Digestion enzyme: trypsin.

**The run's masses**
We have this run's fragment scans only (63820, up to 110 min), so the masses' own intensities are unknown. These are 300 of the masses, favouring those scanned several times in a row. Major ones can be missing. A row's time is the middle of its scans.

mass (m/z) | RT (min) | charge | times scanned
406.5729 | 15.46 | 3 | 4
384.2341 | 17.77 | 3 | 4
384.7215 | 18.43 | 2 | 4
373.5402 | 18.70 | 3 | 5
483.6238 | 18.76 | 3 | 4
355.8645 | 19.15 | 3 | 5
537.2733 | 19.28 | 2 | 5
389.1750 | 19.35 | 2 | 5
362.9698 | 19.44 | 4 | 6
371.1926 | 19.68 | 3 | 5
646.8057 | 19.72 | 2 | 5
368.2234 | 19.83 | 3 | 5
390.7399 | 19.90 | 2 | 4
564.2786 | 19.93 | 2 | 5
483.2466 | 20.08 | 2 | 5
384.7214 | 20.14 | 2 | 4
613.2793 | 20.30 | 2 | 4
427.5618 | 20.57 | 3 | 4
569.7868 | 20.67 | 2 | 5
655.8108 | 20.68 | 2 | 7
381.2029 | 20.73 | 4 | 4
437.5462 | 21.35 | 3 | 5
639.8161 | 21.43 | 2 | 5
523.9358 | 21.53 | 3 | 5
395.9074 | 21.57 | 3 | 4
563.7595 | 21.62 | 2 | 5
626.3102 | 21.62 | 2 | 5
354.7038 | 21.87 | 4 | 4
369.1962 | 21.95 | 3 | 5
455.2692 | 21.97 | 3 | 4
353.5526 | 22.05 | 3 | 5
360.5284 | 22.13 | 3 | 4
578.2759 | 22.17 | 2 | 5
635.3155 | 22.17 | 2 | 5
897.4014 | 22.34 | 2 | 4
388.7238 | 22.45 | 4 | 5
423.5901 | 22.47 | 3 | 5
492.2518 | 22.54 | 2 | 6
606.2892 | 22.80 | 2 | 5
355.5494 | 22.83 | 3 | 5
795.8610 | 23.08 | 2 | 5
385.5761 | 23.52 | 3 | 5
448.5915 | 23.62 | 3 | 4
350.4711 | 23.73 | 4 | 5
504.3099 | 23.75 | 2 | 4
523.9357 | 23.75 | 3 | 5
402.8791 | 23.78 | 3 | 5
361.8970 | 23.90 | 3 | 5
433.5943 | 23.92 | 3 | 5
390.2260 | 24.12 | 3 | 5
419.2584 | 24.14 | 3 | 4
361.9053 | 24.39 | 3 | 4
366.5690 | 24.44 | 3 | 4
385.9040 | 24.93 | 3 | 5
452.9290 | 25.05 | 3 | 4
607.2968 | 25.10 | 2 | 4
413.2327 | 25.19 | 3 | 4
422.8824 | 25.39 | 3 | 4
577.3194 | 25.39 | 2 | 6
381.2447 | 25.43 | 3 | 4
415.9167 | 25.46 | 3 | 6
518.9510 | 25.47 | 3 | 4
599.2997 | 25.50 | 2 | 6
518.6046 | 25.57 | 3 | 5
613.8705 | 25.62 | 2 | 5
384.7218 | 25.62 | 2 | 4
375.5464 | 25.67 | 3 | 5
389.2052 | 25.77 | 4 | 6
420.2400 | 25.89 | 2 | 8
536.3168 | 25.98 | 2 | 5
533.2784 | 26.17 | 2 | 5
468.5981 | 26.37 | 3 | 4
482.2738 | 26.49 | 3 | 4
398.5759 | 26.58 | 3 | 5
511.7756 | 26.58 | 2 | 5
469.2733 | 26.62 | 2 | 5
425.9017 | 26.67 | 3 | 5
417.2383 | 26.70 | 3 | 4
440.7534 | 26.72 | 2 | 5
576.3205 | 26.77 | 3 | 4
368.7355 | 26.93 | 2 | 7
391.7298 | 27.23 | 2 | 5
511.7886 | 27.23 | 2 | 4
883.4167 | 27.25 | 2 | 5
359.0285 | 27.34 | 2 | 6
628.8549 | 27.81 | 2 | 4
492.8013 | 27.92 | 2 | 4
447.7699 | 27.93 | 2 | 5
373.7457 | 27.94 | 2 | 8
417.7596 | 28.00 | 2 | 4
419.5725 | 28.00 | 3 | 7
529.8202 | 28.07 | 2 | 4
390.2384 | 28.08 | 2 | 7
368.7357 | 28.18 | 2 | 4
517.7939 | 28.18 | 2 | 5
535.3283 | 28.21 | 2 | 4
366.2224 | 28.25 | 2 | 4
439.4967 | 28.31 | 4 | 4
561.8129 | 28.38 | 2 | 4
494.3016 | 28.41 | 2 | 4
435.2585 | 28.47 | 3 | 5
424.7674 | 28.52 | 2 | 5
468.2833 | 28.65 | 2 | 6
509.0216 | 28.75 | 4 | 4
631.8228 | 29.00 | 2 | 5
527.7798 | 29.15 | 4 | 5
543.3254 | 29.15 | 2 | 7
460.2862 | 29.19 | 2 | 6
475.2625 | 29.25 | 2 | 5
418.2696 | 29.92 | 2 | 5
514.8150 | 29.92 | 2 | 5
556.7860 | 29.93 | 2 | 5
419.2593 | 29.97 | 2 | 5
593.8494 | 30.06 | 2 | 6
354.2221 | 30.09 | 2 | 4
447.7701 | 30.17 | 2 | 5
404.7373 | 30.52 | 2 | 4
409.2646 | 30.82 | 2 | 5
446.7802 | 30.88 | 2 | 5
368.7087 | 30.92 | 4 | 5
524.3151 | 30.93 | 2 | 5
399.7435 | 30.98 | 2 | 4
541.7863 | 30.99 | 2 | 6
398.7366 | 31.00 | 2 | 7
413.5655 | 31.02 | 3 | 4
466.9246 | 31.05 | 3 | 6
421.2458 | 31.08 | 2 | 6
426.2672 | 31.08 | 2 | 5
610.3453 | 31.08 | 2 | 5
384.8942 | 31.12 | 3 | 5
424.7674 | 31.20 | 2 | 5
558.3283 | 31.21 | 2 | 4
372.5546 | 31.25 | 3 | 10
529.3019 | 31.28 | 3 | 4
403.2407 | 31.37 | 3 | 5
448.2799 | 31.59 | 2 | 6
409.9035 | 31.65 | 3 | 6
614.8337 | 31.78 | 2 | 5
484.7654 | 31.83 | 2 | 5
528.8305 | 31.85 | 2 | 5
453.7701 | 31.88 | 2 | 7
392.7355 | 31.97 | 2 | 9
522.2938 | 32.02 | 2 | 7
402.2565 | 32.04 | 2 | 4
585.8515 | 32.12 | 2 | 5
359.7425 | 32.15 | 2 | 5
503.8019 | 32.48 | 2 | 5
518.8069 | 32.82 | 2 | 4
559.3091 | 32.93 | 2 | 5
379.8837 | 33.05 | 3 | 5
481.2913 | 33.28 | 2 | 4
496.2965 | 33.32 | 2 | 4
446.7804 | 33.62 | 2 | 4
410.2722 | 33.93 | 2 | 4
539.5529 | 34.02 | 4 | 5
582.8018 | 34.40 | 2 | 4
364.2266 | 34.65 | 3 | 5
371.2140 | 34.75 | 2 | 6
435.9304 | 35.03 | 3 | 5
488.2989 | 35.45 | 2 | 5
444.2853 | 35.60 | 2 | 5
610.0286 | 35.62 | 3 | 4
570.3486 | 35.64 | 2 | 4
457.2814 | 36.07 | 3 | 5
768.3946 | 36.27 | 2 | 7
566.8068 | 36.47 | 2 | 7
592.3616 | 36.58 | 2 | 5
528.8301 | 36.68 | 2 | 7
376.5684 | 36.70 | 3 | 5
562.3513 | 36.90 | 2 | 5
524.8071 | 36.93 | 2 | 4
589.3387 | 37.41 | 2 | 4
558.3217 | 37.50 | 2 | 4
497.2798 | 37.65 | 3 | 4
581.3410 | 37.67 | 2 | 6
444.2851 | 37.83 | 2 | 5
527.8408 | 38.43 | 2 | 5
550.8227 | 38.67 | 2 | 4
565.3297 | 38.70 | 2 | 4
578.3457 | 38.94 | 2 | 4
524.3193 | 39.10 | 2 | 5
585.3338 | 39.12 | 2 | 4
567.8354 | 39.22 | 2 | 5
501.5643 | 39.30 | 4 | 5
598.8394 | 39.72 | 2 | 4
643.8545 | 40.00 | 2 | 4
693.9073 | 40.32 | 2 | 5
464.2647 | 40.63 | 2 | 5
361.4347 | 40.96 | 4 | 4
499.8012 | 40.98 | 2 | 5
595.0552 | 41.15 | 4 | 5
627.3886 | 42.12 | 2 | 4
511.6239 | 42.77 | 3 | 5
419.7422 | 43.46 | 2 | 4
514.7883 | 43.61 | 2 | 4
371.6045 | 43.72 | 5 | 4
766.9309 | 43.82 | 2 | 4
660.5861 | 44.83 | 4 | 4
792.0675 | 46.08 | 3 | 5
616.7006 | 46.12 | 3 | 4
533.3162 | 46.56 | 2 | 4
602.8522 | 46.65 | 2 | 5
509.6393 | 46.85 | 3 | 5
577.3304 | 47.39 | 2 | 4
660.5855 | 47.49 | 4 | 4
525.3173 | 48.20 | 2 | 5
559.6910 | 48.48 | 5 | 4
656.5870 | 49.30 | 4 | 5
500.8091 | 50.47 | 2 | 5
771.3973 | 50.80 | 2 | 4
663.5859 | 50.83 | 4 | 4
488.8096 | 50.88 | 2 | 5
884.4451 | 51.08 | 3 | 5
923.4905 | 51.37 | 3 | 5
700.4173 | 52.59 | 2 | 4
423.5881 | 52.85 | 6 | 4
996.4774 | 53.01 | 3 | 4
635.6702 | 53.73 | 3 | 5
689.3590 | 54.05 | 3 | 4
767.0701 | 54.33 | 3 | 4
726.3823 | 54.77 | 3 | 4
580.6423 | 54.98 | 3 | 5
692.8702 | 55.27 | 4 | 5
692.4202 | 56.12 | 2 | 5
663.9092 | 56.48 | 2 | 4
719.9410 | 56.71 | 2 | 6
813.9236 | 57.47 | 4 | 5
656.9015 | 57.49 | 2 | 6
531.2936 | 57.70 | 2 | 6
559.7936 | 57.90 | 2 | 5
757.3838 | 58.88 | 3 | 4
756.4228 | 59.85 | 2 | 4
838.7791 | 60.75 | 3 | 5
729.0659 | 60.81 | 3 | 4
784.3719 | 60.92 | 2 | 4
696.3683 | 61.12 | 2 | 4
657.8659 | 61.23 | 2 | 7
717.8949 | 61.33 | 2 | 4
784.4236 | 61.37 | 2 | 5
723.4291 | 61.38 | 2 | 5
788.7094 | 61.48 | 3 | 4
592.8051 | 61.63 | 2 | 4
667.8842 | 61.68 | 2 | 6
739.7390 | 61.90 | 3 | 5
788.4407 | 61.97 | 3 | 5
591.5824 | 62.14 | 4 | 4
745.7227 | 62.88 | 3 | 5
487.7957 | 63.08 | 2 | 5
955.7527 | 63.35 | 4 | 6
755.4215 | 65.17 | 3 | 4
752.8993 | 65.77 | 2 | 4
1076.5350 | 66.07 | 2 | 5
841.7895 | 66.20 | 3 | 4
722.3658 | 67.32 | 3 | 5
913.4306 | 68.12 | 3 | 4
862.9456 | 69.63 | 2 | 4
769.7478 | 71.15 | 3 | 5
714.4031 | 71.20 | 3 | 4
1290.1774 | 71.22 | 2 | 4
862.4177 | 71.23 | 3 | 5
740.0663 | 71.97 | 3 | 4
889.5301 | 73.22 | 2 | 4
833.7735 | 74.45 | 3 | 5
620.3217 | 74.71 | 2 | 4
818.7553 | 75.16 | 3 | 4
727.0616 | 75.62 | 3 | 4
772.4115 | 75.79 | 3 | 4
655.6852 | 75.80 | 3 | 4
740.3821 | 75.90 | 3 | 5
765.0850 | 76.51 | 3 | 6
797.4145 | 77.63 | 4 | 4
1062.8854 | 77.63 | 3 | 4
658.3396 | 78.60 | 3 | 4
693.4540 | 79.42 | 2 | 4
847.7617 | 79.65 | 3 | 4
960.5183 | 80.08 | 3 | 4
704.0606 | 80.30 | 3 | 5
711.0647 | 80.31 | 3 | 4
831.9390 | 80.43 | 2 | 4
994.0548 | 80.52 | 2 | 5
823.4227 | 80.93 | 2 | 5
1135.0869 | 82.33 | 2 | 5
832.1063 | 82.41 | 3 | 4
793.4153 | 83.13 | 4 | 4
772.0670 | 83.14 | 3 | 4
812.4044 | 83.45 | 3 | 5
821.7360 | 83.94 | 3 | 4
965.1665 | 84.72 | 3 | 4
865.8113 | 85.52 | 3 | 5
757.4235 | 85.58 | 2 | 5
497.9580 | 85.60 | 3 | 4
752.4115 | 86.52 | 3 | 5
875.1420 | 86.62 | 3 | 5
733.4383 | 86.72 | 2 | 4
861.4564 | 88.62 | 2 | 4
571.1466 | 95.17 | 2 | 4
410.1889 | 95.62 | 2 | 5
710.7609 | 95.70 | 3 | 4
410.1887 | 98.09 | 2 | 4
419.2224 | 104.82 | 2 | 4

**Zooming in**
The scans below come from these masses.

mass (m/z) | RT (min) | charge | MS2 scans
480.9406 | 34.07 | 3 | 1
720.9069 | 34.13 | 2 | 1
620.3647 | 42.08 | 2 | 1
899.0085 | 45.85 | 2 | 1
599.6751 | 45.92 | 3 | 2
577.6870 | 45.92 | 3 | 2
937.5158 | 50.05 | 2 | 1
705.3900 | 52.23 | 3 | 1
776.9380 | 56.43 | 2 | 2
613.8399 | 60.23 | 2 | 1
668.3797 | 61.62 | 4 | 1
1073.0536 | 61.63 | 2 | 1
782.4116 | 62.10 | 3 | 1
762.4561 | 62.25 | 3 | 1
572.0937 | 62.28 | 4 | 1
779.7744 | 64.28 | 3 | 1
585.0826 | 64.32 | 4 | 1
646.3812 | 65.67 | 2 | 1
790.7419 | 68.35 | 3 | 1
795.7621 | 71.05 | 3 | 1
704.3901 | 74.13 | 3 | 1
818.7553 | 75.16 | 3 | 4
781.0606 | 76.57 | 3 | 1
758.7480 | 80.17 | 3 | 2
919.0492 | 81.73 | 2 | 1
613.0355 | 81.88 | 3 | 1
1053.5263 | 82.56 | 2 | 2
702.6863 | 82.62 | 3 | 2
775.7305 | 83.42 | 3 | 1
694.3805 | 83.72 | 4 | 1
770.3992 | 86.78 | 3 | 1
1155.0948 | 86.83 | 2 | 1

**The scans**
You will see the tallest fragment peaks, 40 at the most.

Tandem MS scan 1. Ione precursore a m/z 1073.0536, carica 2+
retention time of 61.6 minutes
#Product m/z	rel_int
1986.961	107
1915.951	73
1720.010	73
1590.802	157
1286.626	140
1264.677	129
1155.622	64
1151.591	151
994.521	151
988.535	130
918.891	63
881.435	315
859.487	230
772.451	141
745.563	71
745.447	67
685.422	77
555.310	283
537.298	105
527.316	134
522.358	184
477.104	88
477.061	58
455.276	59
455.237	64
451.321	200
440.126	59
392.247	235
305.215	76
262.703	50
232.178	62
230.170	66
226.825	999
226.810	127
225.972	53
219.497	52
Best hit: [TMTpro]-SYPNDLYESSYAK[TMTpro], 99%
Ions assigned: 451.321 -> y1, 522.358 -> y2, 685.422 -> y3, 772.451 -> y4, 859.487 -> y5, 988.535 -> y6, 1151.591 -> y7, 1264.677 -> y8, 1590.802 -> y11, 392.247 -> b1, 555.310 -> b2, 881.435 -> b5, 994.521 -> b6, 1286.626 -> b8, 537.298 -> b2-H2O, 527.316 -> a2, 305.215 -> whole tag

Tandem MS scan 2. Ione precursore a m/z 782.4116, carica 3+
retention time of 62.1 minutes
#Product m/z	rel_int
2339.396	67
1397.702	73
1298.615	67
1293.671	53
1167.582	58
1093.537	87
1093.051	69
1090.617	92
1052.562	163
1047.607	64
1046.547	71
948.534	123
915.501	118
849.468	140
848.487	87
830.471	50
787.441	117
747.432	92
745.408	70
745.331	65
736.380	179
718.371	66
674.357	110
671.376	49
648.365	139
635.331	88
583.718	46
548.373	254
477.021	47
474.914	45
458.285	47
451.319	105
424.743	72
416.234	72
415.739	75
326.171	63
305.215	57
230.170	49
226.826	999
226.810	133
Best hit: [TMTpro]-DSGATIVVMDHQLSGVQQR, 99%
Ions assigned: 674.357 -> y6, 787.441 -> y7, 915.501 -> y8, 1052.562 -> y9, 1167.582 -> y10, 1298.615 -> y11, 1397.702 -> y12, 635.331 -> b4, 736.380 -> b5, 849.468 -> b6, 948.534 -> b7, 1047.607 -> b8, 1293.671 -> b10, 718.371 -> b5-H2O, 305.215 -> whole tag

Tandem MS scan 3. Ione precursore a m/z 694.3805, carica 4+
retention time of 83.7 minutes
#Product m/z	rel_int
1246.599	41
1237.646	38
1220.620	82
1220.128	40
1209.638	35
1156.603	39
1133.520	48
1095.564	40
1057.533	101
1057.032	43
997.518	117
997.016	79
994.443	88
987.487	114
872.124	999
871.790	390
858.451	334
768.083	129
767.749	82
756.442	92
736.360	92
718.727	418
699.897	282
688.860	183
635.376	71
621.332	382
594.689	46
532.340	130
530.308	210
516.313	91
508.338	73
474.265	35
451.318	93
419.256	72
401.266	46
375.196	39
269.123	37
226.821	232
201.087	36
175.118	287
Best hit: [TMTpro]-NLLREEPLEILREEDFVAER, 99%
Ions assigned: 175.118 -> y1, 375.196 -> y3, 474.265 -> y4, 621.332 -> y5, 736.360 -> y6, 994.443 -> y8, 688.860 -> y11²⁺, 858.451 -> y14²⁺, 987.487 -> y16²⁺, 419.256 -> b1, 532.340 -> b2, 401.266 -> b4²⁺, 530.308 -> b6²⁺, 635.376 -> b8²⁺, 699.897 -> b9²⁺, 756.442 -> b10²⁺, 718.727 -> b15³⁺, 767.749 -> b16³⁺, 1133.520 -> y9-NH3, 1246.599 -> y10-NH3, 1057.032 -> y17-NH3²⁺, 201.087 -> int(AE), 768.083 -> b16³⁺ M+1, 1057.533 -> y17-NH3²⁺ M+1

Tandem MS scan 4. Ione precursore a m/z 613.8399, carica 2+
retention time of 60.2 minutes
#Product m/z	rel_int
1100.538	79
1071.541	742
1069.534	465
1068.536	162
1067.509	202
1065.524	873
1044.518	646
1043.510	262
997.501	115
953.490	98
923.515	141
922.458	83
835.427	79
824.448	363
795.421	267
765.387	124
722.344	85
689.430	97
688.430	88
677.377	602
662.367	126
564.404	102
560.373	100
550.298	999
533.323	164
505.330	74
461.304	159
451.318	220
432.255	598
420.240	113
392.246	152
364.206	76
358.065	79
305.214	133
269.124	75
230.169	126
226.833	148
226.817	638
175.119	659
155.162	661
Best hit: [TMTpro]-SIGDFVER, 90%
Ions assigned: 175.119 -> y1, 550.298 -> y4, 722.344 -> y6, 835.427 -> y7, 392.246 -> b1, 505.330 -> b2, 677.377 -> b4, 824.448 -> b5, 923.515 -> b6, 305.214 -> whole tag

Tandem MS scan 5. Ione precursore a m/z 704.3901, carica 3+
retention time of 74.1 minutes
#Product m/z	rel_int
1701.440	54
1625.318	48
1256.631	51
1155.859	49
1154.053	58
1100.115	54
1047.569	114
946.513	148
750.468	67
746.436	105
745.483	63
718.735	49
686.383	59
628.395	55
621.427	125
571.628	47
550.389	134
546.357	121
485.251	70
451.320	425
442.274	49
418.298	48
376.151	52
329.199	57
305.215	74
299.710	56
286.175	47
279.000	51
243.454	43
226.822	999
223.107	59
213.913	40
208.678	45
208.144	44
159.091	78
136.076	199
Best hit: [TMTpro]-LQAEAETWQEAVK[TMTpro], 99%
Ions assigned: 451.320 -> y1, 550.389 -> y2, 621.427 -> y3, 750.468 -> y4, 418.298 -> b1, 546.357 -> b2, 746.436 -> b4, 946.513 -> b6, 1047.569 -> b7, 159.091 -> imm W, 305.215 -> whole tag

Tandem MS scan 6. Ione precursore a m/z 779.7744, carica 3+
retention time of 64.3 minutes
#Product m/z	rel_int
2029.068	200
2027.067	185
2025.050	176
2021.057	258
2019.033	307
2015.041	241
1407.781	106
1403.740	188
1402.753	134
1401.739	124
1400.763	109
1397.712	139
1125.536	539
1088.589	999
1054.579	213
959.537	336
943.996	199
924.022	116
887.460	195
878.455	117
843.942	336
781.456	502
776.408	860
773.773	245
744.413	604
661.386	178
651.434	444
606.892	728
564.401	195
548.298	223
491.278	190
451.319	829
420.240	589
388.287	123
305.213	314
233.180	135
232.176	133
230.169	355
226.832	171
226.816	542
Best hit: [TMTpro]-DAGIDSFDK[TMTpro]ESIK[TMTpro], 99%
Ions assigned: 451.319 -> y1, 564.401 -> y2, 651.434 -> y3, 606.892 -> y5²⁺, 781.456 -> y8²⁺, 924.022 -> y11²⁺, 959.537 -> y12²⁺, 420.240 -> b1, 491.278 -> b2, 548.298 -> b3, 661.386 -> b4, 776.408 -> b5, 1125.536 -> b8, 843.942 -> b10²⁺, 887.460 -> b11²⁺, 943.996 -> b12²⁺, 878.455 -> b11-H2O²⁺, 773.773 -> precursor-H2O³⁺, 305.213 -> whole tag

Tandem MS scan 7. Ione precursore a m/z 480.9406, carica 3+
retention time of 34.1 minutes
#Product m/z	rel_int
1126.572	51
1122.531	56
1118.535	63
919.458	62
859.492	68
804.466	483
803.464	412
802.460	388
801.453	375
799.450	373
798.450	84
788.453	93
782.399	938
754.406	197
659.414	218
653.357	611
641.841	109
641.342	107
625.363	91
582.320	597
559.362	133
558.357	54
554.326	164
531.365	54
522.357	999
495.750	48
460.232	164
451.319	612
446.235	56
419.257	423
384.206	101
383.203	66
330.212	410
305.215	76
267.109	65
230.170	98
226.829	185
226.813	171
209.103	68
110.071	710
Best hit: [TMTpro]-NYAEHAK[TMTpro], 99%
Ions assigned: 451.319 -> y1, 522.357 -> y2, 659.414 -> y3, 330.212 -> y3²⁺, 788.453 -> y4, 859.492 -> y5, 419.257 -> b1, 582.320 -> b2, 653.357 -> b3, 782.399 -> b4, 919.458 -> b5, 460.232 -> b5²⁺, 495.750 -> b6²⁺, 554.326 -> a2, 625.363 -> a3, 754.406 -> a4, 209.103 -> int(HA), 267.109 -> int(EH), 110.071 -> imm H, 305.215 -> whole tag

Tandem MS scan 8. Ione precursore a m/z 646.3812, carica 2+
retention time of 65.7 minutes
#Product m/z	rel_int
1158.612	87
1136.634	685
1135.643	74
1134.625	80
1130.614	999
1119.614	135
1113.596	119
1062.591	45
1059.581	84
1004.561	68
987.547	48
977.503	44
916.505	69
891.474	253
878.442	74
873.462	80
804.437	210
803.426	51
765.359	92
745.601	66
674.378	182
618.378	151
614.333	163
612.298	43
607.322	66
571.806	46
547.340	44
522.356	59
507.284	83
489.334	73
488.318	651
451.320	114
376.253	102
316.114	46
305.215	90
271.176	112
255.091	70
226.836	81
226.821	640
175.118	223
Best hit: [TMTpro]-ALEADSILR, 99%
Ions assigned: 175.118 -> y1, 488.318 -> y4, 674.378 -> y6, 803.426 -> y7, 916.505 -> y8, 376.253 -> b1, 489.334 -> b2, 618.378 -> b3, 804.437 -> b5, 891.474 -> b6, 1004.561 -> b7, 271.176 -> y2-NH3, 873.462 -> b6-H2O, 316.114 -> int(EAD), 305.215 -> whole tag

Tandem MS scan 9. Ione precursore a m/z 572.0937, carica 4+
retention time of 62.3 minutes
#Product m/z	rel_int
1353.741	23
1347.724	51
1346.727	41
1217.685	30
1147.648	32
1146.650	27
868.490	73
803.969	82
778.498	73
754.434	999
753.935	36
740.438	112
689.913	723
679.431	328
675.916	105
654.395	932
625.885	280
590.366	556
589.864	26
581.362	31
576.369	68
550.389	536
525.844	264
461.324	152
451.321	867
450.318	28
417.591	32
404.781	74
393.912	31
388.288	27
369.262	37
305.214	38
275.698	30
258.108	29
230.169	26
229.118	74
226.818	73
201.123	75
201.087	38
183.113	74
Best hit: [TMTpro]-K[TMTpro]ALEEAGAEVEVK[TMTpro], 99%
Ions assigned: 451.321 -> y1, 550.389 -> y2, 275.698 -> y2²⁺, 679.431 -> y3, 778.498 -> y4, 369.262 -> b1²⁺, 404.781 -> b2²⁺, 461.324 -> b3²⁺, 525.844 -> b4²⁺, 590.366 -> b5²⁺, 625.885 -> b6²⁺, 654.395 -> b7²⁺, 689.913 -> b8²⁺, 754.434 -> b9²⁺, 803.969 -> b10²⁺, 868.490 -> b11²⁺, 581.362 -> b5-H2O²⁺, 201.087 -> int(EA), 201.123 -> int(EV-CO), 229.118 -> int(EV), 258.108 -> int(EAG), 305.214 -> whole tag

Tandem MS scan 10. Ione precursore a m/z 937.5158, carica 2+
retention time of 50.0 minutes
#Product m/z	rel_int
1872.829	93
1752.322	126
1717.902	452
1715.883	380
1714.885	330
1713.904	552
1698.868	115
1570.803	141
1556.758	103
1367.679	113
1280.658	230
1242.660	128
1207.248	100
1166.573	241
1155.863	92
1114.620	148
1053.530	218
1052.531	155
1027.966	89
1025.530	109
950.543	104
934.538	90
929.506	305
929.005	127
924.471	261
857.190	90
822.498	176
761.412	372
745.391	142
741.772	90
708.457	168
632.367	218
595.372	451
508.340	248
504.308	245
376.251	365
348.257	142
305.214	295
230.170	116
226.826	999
Best hit: [TMTpro]-AQQEYQNLSGK[TMTpro], 99%
Ions assigned: 508.340 -> y2, 595.372 -> y3, 708.457 -> y4, 822.498 -> y5, 1242.660 -> y8, 376.251 -> b1, 504.308 -> b2, 632.367 -> b3, 761.412 -> b4, 924.471 -> b5, 1052.531 -> b6, 1166.573 -> b7, 348.257 -> a1, 929.005 -> precursor-NH3²⁺, 305.214 -> whole tag

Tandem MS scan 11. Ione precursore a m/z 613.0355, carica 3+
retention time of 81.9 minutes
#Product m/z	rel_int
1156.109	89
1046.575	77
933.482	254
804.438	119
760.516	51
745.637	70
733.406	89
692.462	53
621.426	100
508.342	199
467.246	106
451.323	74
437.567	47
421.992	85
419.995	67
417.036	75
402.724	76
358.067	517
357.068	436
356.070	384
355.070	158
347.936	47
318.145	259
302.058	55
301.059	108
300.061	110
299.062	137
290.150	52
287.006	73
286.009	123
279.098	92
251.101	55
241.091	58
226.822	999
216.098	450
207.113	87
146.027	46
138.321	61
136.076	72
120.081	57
Best hit: [TMTpro]-AIDEAELVALGK[TMTpro], 99%
Ions assigned: 451.323 -> y1, 508.342 -> y2, 621.426 -> y3, 692.462 -> y4, 733.406 -> b4, 804.438 -> b5, 933.482 -> b6, 1046.575 -> b7

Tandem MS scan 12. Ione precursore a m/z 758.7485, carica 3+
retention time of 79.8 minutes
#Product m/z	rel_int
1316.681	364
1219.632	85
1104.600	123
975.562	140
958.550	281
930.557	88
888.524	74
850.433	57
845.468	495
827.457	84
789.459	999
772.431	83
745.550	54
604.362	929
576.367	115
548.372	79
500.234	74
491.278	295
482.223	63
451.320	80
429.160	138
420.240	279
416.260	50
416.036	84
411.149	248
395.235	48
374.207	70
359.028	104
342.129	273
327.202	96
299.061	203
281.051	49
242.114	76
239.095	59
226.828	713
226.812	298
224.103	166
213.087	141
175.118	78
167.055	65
Best hit: no peptide assigned

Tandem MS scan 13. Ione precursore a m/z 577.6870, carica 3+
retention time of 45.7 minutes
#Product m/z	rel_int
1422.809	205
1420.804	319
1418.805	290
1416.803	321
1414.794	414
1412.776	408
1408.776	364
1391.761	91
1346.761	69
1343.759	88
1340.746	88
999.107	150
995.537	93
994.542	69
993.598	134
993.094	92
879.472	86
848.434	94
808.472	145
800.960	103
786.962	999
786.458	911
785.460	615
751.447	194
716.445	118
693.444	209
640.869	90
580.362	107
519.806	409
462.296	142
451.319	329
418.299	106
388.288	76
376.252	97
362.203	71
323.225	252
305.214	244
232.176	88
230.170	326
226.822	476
Best hit: [TMTpro]-AK[TMTpro]DDIEK[TMTpro], 75% / [TMTpro]-AK[TMTpro]DDLEK[TMTpro], 25%
The I/L forms fit the peaks equally well.
Ions assigned under the best match: 451.319 -> y1, 580.362 -> y2, 693.444 -> y3, 808.472 -> y4, 376.252 -> b1, 462.296 -> b3²⁺, 519.806 -> b4²⁺, 640.869 -> b6²⁺, 305.214 -> whole tag

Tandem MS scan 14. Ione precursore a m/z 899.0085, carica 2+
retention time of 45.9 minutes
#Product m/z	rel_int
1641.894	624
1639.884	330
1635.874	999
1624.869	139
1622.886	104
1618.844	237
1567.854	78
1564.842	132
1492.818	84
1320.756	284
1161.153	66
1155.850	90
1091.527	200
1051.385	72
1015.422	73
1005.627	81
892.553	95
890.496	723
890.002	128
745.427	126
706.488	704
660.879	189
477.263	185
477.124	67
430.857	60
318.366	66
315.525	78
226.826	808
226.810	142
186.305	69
Best hit: [TMTpro]-GDSNNLADK[TMTpro]VR, 99%
Ions assigned: 706.488 -> y3, 892.553 -> y5, 1005.627 -> y6, 1320.756 -> y9, 660.879 -> y9²⁺, 477.263 -> b2, 1091.527 -> b8, 1622.886 -> b10, 890.002 -> precursor-H2O²⁺, 890.496 -> precursor-NH3²⁺

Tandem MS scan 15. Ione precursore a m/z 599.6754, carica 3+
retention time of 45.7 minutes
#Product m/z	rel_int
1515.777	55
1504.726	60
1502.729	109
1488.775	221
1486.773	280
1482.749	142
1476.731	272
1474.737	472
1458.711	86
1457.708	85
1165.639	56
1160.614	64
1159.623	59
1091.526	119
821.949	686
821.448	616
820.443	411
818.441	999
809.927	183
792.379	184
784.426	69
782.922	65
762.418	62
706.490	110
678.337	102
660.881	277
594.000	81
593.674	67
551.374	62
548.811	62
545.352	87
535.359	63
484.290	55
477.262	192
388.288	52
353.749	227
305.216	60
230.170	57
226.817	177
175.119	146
The same neutral mass as scan 14, in a different charge state and at about the same time. Recurring here: scan 14's b2, b8, y3 and y9²⁺.
Best hit: [TMTpro]-GDSNNLADK[TMTpro]VR, 99%
Ions assigned: 175.119 -> y1, 706.490 -> y3, 353.749 -> y3²⁺, 660.881 -> y9²⁺, 477.262 -> b2, 678.337 -> b4, 792.379 -> b5, 1091.526 -> b8, 762.418 -> b9²⁺, 593.674 -> precursor-H2O³⁺, 594.000 -> precursor-NH3³⁺, 305.216 -> whole tag

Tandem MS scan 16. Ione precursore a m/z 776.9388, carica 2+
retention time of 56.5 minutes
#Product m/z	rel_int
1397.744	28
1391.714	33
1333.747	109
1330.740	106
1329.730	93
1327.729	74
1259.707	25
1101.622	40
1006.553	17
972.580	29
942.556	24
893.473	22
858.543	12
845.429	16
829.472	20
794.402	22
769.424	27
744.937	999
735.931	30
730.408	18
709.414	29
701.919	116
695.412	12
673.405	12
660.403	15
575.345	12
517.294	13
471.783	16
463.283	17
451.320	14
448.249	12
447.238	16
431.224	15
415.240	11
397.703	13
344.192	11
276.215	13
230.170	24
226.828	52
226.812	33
Best hit: [TMTpro]-M[Oxidation]ENVVIVSSVR, 90%
Ions assigned: 448.249 -> y4, 660.403 -> y6, 858.543 -> y8, 972.580 -> y9, 1101.622 -> y10, 794.402 -> b4, 893.473 -> b5, 1006.553 -> b6, 344.192 -> y3-NH3, 431.224 -> y4-NH3, 517.294 -> b2-CH4SO, 730.408 -> b4-CH4SO, 829.472 -> b5-CH4SO, 942.556 -> b6-CH4SO, 744.937 -> precursor-CH4SO²⁺

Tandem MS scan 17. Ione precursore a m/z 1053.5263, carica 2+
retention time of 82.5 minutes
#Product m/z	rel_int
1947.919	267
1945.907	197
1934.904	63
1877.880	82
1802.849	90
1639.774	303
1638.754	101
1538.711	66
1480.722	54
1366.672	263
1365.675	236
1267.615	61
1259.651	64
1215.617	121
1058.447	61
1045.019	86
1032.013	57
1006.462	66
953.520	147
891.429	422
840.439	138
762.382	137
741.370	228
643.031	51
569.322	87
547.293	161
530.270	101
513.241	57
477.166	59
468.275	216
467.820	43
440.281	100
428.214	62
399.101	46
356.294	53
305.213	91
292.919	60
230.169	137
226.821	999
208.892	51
Best hit: [TMTpro]-YTGDVLFDETNPFQR, 99%
Ions assigned: 547.293 -> y4, 762.382 -> y6, 891.429 -> y7, 1006.462 -> y8, 1365.675 -> y11, 1638.754 -> y14, 468.275 -> b1, 569.322 -> b2, 741.370 -> b4, 840.439 -> b5, 953.520 -> b6, 1215.617 -> b8, 530.270 -> y4-NH3, 1639.774 -> b12-NH3, 440.281 -> a1, 1045.019 -> precursor-NH3²⁺, 305.213 -> whole tag, 1366.672 -> y11 M+1

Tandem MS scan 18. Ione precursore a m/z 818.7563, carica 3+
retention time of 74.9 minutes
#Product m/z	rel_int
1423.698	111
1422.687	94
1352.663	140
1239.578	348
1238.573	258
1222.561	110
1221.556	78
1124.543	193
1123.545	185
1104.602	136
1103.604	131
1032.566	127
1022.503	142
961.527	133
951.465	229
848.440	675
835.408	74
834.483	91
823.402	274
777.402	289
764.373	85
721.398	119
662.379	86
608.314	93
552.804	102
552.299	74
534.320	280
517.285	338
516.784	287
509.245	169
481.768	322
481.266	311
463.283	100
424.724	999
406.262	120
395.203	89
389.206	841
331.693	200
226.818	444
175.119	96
Best hit: [TMTpro]-TGAQDALAAIDTAQSQVNGYR, 99%
Ions assigned: 175.119 -> y1, 395.203 -> y3, 509.245 -> y4, 608.314 -> y5, 823.402 -> y7, 951.465 -> y8, 1022.503 -> y9, 1123.545 -> y10, 1238.573 -> y11, 1422.687 -> y13, 406.262 -> b1, 463.283 -> b2, 534.320 -> b3, 662.379 -> b4, 777.402 -> b5, 848.440 -> b6, 961.527 -> b7, 1032.566 -> b8, 1103.604 -> b9, 1221.556 -> y11-NH3, 1104.602 -> b9 M+1, 1124.543 -> y10 M+1, 1222.561 -> y11-NH3 M+1, 1239.578 -> y11 M+1, 1423.698 -> y13 M+1

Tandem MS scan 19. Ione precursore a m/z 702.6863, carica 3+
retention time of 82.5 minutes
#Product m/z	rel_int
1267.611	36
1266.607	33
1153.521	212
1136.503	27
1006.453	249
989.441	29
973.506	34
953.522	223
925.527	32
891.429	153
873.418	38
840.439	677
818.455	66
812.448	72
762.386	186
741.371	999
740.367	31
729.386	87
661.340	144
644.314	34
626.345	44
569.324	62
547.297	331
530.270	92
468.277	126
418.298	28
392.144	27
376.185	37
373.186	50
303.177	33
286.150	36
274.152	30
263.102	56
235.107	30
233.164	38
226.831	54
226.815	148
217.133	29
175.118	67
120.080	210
The same neutral mass as scan 17, at another charge and at about the same time. Shared peaks include scan 17's b2, b4, b5, b6, y4, y6, y7 and y8.
Best hit: [TMTpro]-YTGDVLFDETNPFQR, 99%
Ions assigned: 175.118 -> y1, 303.177 -> y2, 547.297 -> y4, 274.152 -> y4²⁺, 661.340 -> y5, 762.386 -> y6, 891.429 -> y7, 1006.453 -> y8, 1153.521 -> y9, 1266.607 -> y10, 468.277 -> b1, 569.324 -> b2, 626.345 -> b3, 741.371 -> b4, 840.439 -> b5, 953.522 -> b6, 286.150 -> y2-NH3, 530.270 -> y4-NH3, 644.314 -> y5-NH3, 373.186 -> y6-NH3²⁺, 873.418 -> y7-H2O, 1136.503 -> y9-NH3, 812.448 -> a5, 925.527 -> a6, 235.107 -> int(FD-CO), 263.102 -> int(FD), 376.185 -> int(LFD), 392.144 -> int(FDE), 120.080 -> imm F, 1267.611 -> y10 M+1

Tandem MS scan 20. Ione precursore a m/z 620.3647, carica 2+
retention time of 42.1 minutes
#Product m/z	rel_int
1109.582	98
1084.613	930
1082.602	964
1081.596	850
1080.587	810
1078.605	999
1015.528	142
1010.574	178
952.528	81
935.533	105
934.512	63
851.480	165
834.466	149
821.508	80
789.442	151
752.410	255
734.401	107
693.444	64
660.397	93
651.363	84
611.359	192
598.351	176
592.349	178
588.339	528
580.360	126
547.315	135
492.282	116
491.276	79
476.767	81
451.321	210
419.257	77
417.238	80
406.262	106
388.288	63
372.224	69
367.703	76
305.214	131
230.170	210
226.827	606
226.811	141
Best hit: [TMTpro]-TSGTTVTLR, 90%
Ions assigned: 834.466 -> y8, 406.262 -> b1, 651.363 -> b4, 752.410 -> b5, 851.480 -> b6, 952.528 -> b7, 372.224 -> y3-NH3, 734.401 -> b5-H2O, 934.512 -> b7-H2O, 611.359 -> precursor-H2O²⁺, 305.214 -> whole tag

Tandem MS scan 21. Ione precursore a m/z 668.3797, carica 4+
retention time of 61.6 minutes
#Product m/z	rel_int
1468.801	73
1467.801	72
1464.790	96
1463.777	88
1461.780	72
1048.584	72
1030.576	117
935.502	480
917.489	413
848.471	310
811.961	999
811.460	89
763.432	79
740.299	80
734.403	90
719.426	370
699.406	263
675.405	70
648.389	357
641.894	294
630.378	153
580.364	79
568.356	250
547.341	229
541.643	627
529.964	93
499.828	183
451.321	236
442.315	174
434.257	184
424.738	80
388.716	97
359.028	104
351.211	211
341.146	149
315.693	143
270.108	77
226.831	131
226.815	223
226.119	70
Best hit: [TMTpro]-EITAESIPQDFHDK[TMTpro]K[TMTpro], 99%
Ions assigned: 451.321 -> y1, 442.315 -> y2²⁺, 499.828 -> y3²⁺, 568.356 -> y4²⁺, 641.894 -> y5²⁺, 699.406 -> y6²⁺, 763.432 -> y7²⁺, 811.961 -> y8²⁺, 541.643 -> y8³⁺, 434.257 -> b1, 547.341 -> b2, 648.389 -> b3, 719.426 -> b4, 848.471 -> b5, 935.502 -> b6, 1048.584 -> b7, 630.378 -> b3-H2O, 917.489 -> b6-H2O, 1030.576 -> b7-H2O, 226.119 -> int(PQ), 341.146 -> int(PQD), 740.299 -> int(PQDFHD)

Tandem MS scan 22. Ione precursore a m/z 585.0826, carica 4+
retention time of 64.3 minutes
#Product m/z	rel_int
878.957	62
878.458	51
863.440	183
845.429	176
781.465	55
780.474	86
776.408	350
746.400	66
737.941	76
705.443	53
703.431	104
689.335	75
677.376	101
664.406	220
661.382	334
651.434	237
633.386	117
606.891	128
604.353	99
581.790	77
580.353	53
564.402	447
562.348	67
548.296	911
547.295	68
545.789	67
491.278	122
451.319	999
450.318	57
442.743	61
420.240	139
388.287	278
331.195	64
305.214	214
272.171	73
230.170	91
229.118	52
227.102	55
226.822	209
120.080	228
Same neutral mass as scan 6, at another charge and at about the same time. Recurring here: that scan's b2, b3, b4, b5, y1, y2, y3 and y5²⁺.
Best hit: [TMTpro]-DAGIDSFDK[TMTpro]ESIK[TMTpro], 99%
Ions assigned: 451.319 -> y1, 564.402 -> y2, 651.434 -> y3, 780.474 -> y4, 606.891 -> y5²⁺, 664.406 -> y6²⁺, 737.941 -> y7²⁺, 420.240 -> b1, 491.278 -> b2, 548.296 -> b3, 661.382 -> b4, 776.408 -> b5, 863.440 -> b6, 845.429 -> b6-H2O, 878.458 -> b11-H2O²⁺, 633.386 -> a4, 229.118 -> int(ID), 562.348 -> int(K[TMTpro]E), 677.376 -> int(DK[TMTpro]E), 120.080 -> imm F, 305.214 -> whole tag, 878.957 -> b11-H2O²⁺ M+1

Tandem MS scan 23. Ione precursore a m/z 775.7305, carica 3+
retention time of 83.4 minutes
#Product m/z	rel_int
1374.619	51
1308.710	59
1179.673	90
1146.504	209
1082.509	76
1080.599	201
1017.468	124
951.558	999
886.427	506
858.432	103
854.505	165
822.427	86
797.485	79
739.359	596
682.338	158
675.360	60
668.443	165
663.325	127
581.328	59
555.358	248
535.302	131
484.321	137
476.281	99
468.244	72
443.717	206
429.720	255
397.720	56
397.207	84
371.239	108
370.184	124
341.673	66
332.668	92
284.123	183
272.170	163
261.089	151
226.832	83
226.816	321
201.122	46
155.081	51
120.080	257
Best hit: [TMTpro]-TEM[Oxidation]GFMEVEPGEIALVPR, 99%
Ions assigned: 272.170 -> y2, 371.239 -> y3, 484.321 -> y4, 555.358 -> y5, 668.443 -> y6, 797.485 -> y7, 854.505 -> y8, 951.558 -> y9, 476.281 -> y9²⁺, 1080.599 -> y10, 1179.673 -> y11, 1308.710 -> y12, 822.427 -> y15²⁺, 535.302 -> b2, 682.338 -> b3, 739.359 -> b4, 886.427 -> b5, 1017.468 -> b6, 1146.504 -> b7, 1374.619 -> b9, 581.328 -> y11-H2O²⁺, 675.360 -> b4-CH4SO, 1082.509 -> b7-CH4SO, 858.432 -> a5, 155.081 -> int(PG), 261.089 -> int(ME), 284.123 -> int(EPG), 397.207 -> int(PGEI), 468.244 -> int(PGEIA), 120.080 -> imm F

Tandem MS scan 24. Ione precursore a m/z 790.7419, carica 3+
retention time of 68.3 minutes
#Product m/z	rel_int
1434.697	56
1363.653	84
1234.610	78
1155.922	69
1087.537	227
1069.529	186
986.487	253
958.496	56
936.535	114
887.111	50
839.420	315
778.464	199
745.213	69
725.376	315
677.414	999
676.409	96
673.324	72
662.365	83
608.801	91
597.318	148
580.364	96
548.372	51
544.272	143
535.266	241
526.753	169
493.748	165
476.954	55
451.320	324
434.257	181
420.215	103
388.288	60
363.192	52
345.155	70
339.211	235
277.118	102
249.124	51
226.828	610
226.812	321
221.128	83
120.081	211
Best hit: [TMTpro]-EYQNFTFEAGTTPEK[TMTpro], 99%
Ions assigned: 451.320 -> y1, 580.364 -> y2, 677.414 -> y3, 339.211 -> y3²⁺, 778.464 -> y4, 936.535 -> y6, 434.257 -> b1, 597.318 -> b2, 725.376 -> b3, 839.420 -> b4, 986.487 -> b5, 1087.537 -> b6, 1234.610 -> b7, 1363.653 -> b8, 1434.697 -> b9, 1069.529 -> b6-H2O, 958.496 -> a5, 221.128 -> int(FT-CO), 249.124 -> int(FT), 277.118 -> int(FE), 120.081 -> imm F

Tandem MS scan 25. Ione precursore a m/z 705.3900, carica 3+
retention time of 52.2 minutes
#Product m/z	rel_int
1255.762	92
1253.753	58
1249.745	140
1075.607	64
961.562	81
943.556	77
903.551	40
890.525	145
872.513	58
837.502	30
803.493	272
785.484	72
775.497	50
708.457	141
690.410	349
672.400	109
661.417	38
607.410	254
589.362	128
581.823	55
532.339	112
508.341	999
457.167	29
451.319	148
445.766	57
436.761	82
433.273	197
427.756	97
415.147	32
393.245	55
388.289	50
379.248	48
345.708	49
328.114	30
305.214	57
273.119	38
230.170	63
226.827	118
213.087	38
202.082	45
Best hit: [TMTpro]-QVGTISANSDETVGK[TMTpro], 99%
Ions assigned: 451.319 -> y1, 508.341 -> y2, 607.410 -> y3, 708.457 -> y4, 837.502 -> y5, 433.273 -> b1, 532.339 -> b2, 589.362 -> b3, 690.410 -> b4, 803.493 -> b5, 890.525 -> b6, 961.562 -> b7, 1075.607 -> b8, 672.400 -> b4-H2O, 785.484 -> b5-H2O, 872.513 -> b6-H2O, 943.556 -> b7-H2O, 775.497 -> a5, 202.082 -> int(NS), 273.119 -> int(SAN), 305.214 -> whole tag

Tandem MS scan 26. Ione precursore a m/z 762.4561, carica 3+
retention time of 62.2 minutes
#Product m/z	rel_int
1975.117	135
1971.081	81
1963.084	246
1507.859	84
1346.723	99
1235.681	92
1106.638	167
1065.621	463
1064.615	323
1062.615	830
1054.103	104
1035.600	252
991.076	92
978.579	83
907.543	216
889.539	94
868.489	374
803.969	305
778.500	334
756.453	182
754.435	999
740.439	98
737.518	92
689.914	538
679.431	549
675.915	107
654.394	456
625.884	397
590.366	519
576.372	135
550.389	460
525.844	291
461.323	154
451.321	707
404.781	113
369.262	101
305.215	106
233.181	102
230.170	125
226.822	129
Same neutral mass as scan 9, in a different charge state and at about the same time. Shared peaks include that scan's b8²⁺, b9²⁺, b10²⁺, b11²⁺, y1, y2, y3 and y4.
Best hit: [TMTpro]-K[TMTpro]ALEEAGAEVEVK[TMTpro], 99%
Ions assigned: 451.321 -> y1, 550.389 -> y2, 679.431 -> y3, 778.500 -> y4, 907.543 -> y5, 978.579 -> y6, 1035.600 -> y7, 1106.638 -> y8, 1235.681 -> y9, 737.518 -> b1, 369.262 -> b1²⁺, 404.781 -> b2²⁺, 461.323 -> b3²⁺, 525.844 -> b4²⁺, 590.366 -> b5²⁺, 625.884 -> b6²⁺, 654.394 -> b7²⁺, 689.914 -> b8²⁺, 1507.859 -> b9, 754.435 -> b9²⁺, 803.969 -> b10²⁺, 868.489 -> b11²⁺, 889.539 -> y5-H2O, 1346.723 -> y10-H2O, 756.453 -> precursor-H2O³⁺, 305.215 -> whole tag

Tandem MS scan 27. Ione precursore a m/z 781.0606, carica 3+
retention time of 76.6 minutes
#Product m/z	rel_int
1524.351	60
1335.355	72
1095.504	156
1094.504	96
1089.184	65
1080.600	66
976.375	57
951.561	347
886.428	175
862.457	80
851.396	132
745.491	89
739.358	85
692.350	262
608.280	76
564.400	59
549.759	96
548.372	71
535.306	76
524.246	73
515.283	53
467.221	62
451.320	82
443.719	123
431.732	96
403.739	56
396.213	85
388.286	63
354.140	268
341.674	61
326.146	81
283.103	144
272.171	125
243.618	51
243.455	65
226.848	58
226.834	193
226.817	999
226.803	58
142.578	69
Against scan 23, this peptide measures about 15.99 Da heavier. Shared peaks include that scan's b2, b4, b5, y2, y9 and y10.
Best hit: [TMTpro]-TEM[Oxidation]GFM[Oxidation]EVEPGEIALVPR, 90%
Ions assigned: 272.171 -> y2, 951.561 -> y9, 1080.600 -> y10, 535.306 -> b2, 739.358 -> b4, 886.428 -> b5

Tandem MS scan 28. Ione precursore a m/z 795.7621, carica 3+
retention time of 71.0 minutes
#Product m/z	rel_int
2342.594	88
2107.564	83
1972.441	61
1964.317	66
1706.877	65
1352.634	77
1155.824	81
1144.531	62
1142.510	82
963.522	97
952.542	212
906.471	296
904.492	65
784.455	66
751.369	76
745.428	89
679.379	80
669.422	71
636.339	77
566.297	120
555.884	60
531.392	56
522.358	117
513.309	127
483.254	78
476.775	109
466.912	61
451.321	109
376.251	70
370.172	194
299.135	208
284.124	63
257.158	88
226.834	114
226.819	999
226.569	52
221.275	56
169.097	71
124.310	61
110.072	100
Best hit: none found

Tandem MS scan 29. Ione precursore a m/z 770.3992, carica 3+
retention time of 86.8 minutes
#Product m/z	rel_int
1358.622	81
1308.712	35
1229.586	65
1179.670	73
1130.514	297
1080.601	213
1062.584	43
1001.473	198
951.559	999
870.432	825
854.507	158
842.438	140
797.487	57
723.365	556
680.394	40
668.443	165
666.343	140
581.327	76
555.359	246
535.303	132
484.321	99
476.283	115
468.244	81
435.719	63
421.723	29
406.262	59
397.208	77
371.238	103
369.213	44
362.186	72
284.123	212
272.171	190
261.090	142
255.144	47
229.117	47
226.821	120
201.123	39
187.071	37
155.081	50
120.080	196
Relative to scan 23, the neutral mass is about 15.99 Da lighter. Recurring here: that scan's y6, y7, y8, y9, y9²⁺, y10, y11 and y12. Moved by the same mass: that scan's b3 to 666.343, b4 to 723.365, b5 to 870.432, b6 to 1001.473, b7 to 1130.514.
Best hit: [TMTpro]-TEMGFMEVEPGEIALVPR, 99%
Ions assigned: 272.171 -> y2, 371.238 -> y3, 484.321 -> y4, 555.359 -> y5, 668.443 -> y6, 797.487 -> y7, 854.507 -> y8, 951.559 -> y9, 476.283 -> y9²⁺, 1080.601 -> y10, 1179.670 -> y11, 1308.712 -> y12, 406.262 -> b1, 535.303 -> b2, 666.343 -> b3, 723.365 -> b4, 870.432 -> b5, 1001.473 -> b6, 1130.514 -> b7, 1229.586 -> b8, 1358.622 -> b9, 255.144 -> y2-NH3, 1062.584 -> y10-H2O, 581.327 -> y11-H2O²⁺, 842.438 -> a5, 155.081 -> int(PG), 187.071 -> int(GE), 201.123 -> int(EV-CO), 229.117 -> int(EV), 261.090 -> int(EM), 284.123 -> int(EPG), 397.208 -> int(PGEI), 468.244 -> int(PGEIA), 120.080 -> imm F

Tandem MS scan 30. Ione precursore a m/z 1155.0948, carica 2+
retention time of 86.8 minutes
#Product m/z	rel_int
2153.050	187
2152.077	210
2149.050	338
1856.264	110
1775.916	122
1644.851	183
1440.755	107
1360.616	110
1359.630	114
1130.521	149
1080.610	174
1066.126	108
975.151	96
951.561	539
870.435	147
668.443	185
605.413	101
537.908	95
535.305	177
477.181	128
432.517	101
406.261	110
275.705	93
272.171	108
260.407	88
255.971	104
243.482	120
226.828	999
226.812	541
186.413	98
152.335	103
Same neutral mass as scan 29, in a different charge state and at about the same time. Recurring here: scan 29's b1, b2, b5, b7, y2, y6, y9 and y10.
Best hit: [TMTpro]-TEMGFMEVEPGEIALVPR, 90%
Ions assigned: 272.171 -> y2, 668.443 -> y6, 951.561 -> y9, 1080.610 -> y10, 406.261 -> b1, 535.305 -> b2, 870.435 -> b5, 1130.521 -> b7

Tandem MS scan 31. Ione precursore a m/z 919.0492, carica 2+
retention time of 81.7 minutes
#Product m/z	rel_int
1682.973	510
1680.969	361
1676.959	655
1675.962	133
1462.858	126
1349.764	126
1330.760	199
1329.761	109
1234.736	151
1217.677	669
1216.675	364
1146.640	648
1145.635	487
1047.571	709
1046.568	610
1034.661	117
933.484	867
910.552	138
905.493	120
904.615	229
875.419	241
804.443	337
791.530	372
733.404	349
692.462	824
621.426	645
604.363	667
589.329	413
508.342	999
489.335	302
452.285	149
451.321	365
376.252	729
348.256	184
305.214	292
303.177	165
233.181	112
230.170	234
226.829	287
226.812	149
Same neutral mass as scan 11, at another charge and at about the same time. Shared peaks include that scan's b4, b5, b6, b7, y1, y2, y3 and y4.
Best hit: [TMTpro]-AIDEAELVALGK[TMTpro], 99%
Ions assigned: 451.321 -> y1, 508.342 -> y2, 621.426 -> y3, 692.462 -> y4, 791.530 -> y5, 904.615 -> y6, 376.252 -> b1, 489.335 -> b2, 604.363 -> b3, 733.404 -> b4, 804.443 -> b5, 933.484 -> b6, 1046.568 -> b7, 1145.635 -> b8, 1216.675 -> b9, 1329.761 -> b10, 1330.760 -> y10-H2O, 348.256 -> a1, 905.493 -> a6, 305.214 -> whole tag, 1047.571 -> b7 M+1, 1146.640 -> b8 M+1

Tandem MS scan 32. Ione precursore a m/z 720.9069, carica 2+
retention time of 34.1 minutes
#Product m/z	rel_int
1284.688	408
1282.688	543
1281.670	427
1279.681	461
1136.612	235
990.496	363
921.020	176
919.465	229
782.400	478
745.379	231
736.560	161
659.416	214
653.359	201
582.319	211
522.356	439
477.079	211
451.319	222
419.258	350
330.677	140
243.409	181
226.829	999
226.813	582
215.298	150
Same neutral mass as scan 7, at another charge and at about the same time. Recurring here: scan 7's b1, b2, b3, b4, b5, y1, y2 and y3.
Best hit: [TMTpro]-NYAEHAK[TMTpro], 99%
Ions assigned: 451.319 -> y1, 522.356 -> y2, 659.416 -> y3, 419.258 -> b1, 582.319 -> b2, 653.359 -> b3, 782.400 -> b4, 919.465 -> b5, 990.496 -> b6

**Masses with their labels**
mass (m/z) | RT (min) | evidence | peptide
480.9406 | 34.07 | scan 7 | [TMTpro]-NYAEHAK[TMTpro]
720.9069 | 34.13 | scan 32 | [TMTpro]-NYAEHAK[TMTpro]
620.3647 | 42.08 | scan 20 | [TMTpro]-TSGTTVTLR
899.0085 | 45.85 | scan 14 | [TMTpro]-GDSNNLADK[TMTpro]VR
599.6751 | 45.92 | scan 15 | [TMTpro]-GDSNNLADK[TMTpro]VR
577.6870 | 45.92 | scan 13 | [TMTpro]-AK[TMTpro]DDIEK[TMTpro] (I or L uncertain)
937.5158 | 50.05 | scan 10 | [TMTpro]-AQQEYQNLSGK[TMTpro]
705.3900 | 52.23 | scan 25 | [TMTpro]-QVGTISANSDETVGK[TMTpro]
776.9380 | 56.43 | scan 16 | [TMTpro]-M[Oxidation]ENVVIVSSVR
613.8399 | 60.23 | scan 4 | [TMTpro]-SIGDFVER
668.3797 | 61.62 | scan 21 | [TMTpro]-EITAESIPQDFHDK[TMTpro]K[TMTpro]
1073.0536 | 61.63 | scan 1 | [TMTpro]-SYPNDLYESSYAK[TMTpro]
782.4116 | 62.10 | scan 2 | [TMTpro]-DSGATIVVMDHQLSGVQQR
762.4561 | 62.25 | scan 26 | [TMTpro]-K[TMTpro]ALEEAGAEVEVK[TMTpro]
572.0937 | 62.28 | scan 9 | [TMTpro]-K[TMTpro]ALEEAGAEVEVK[TMTpro]
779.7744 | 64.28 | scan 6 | [TMTpro]-DAGIDSFDK[TMTpro]ESIK[TMTpro]
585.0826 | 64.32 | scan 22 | [TMTpro]-DAGIDSFDK[TMTpro]ESIK[TMTpro]
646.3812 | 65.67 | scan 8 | [TMTpro]-ALEADSILR
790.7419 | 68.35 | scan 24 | [TMTpro]-EYQNFTFEAGTTPEK[TMTpro]
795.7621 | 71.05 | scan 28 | no label
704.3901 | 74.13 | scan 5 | [TMTpro]-LQAEAETWQEAVK[TMTpro]
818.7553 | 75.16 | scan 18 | [TMTpro]-TGAQDALAAIDTAQSQVNGYR
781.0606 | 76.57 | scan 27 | [TMTpro]-TEM[Oxidation]GFM[Oxidation]EVEPGEIALVPR
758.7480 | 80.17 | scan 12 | no label
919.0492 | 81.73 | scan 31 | [TMTpro]-AIDEAELVALGK[TMTpro]
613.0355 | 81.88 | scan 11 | [TMTpro]-AIDEAELVALGK[TMTpro]
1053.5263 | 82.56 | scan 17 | [TMTpro]-YTGDVLFDETNPFQR
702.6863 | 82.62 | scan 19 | [TMTpro]-YTGDVLFDETNPFQR
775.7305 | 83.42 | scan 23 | [TMTpro]-TEM[Oxidation]GFMEVEPGEIALVPR
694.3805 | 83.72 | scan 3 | [TMTpro]-NLLREEPLEILREEDFVAER
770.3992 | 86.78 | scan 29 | [TMTpro]-TEMGFMEVEPGEIALVPR
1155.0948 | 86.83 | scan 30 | [TMTpro]-TEMGFMEVEPGEIALVPR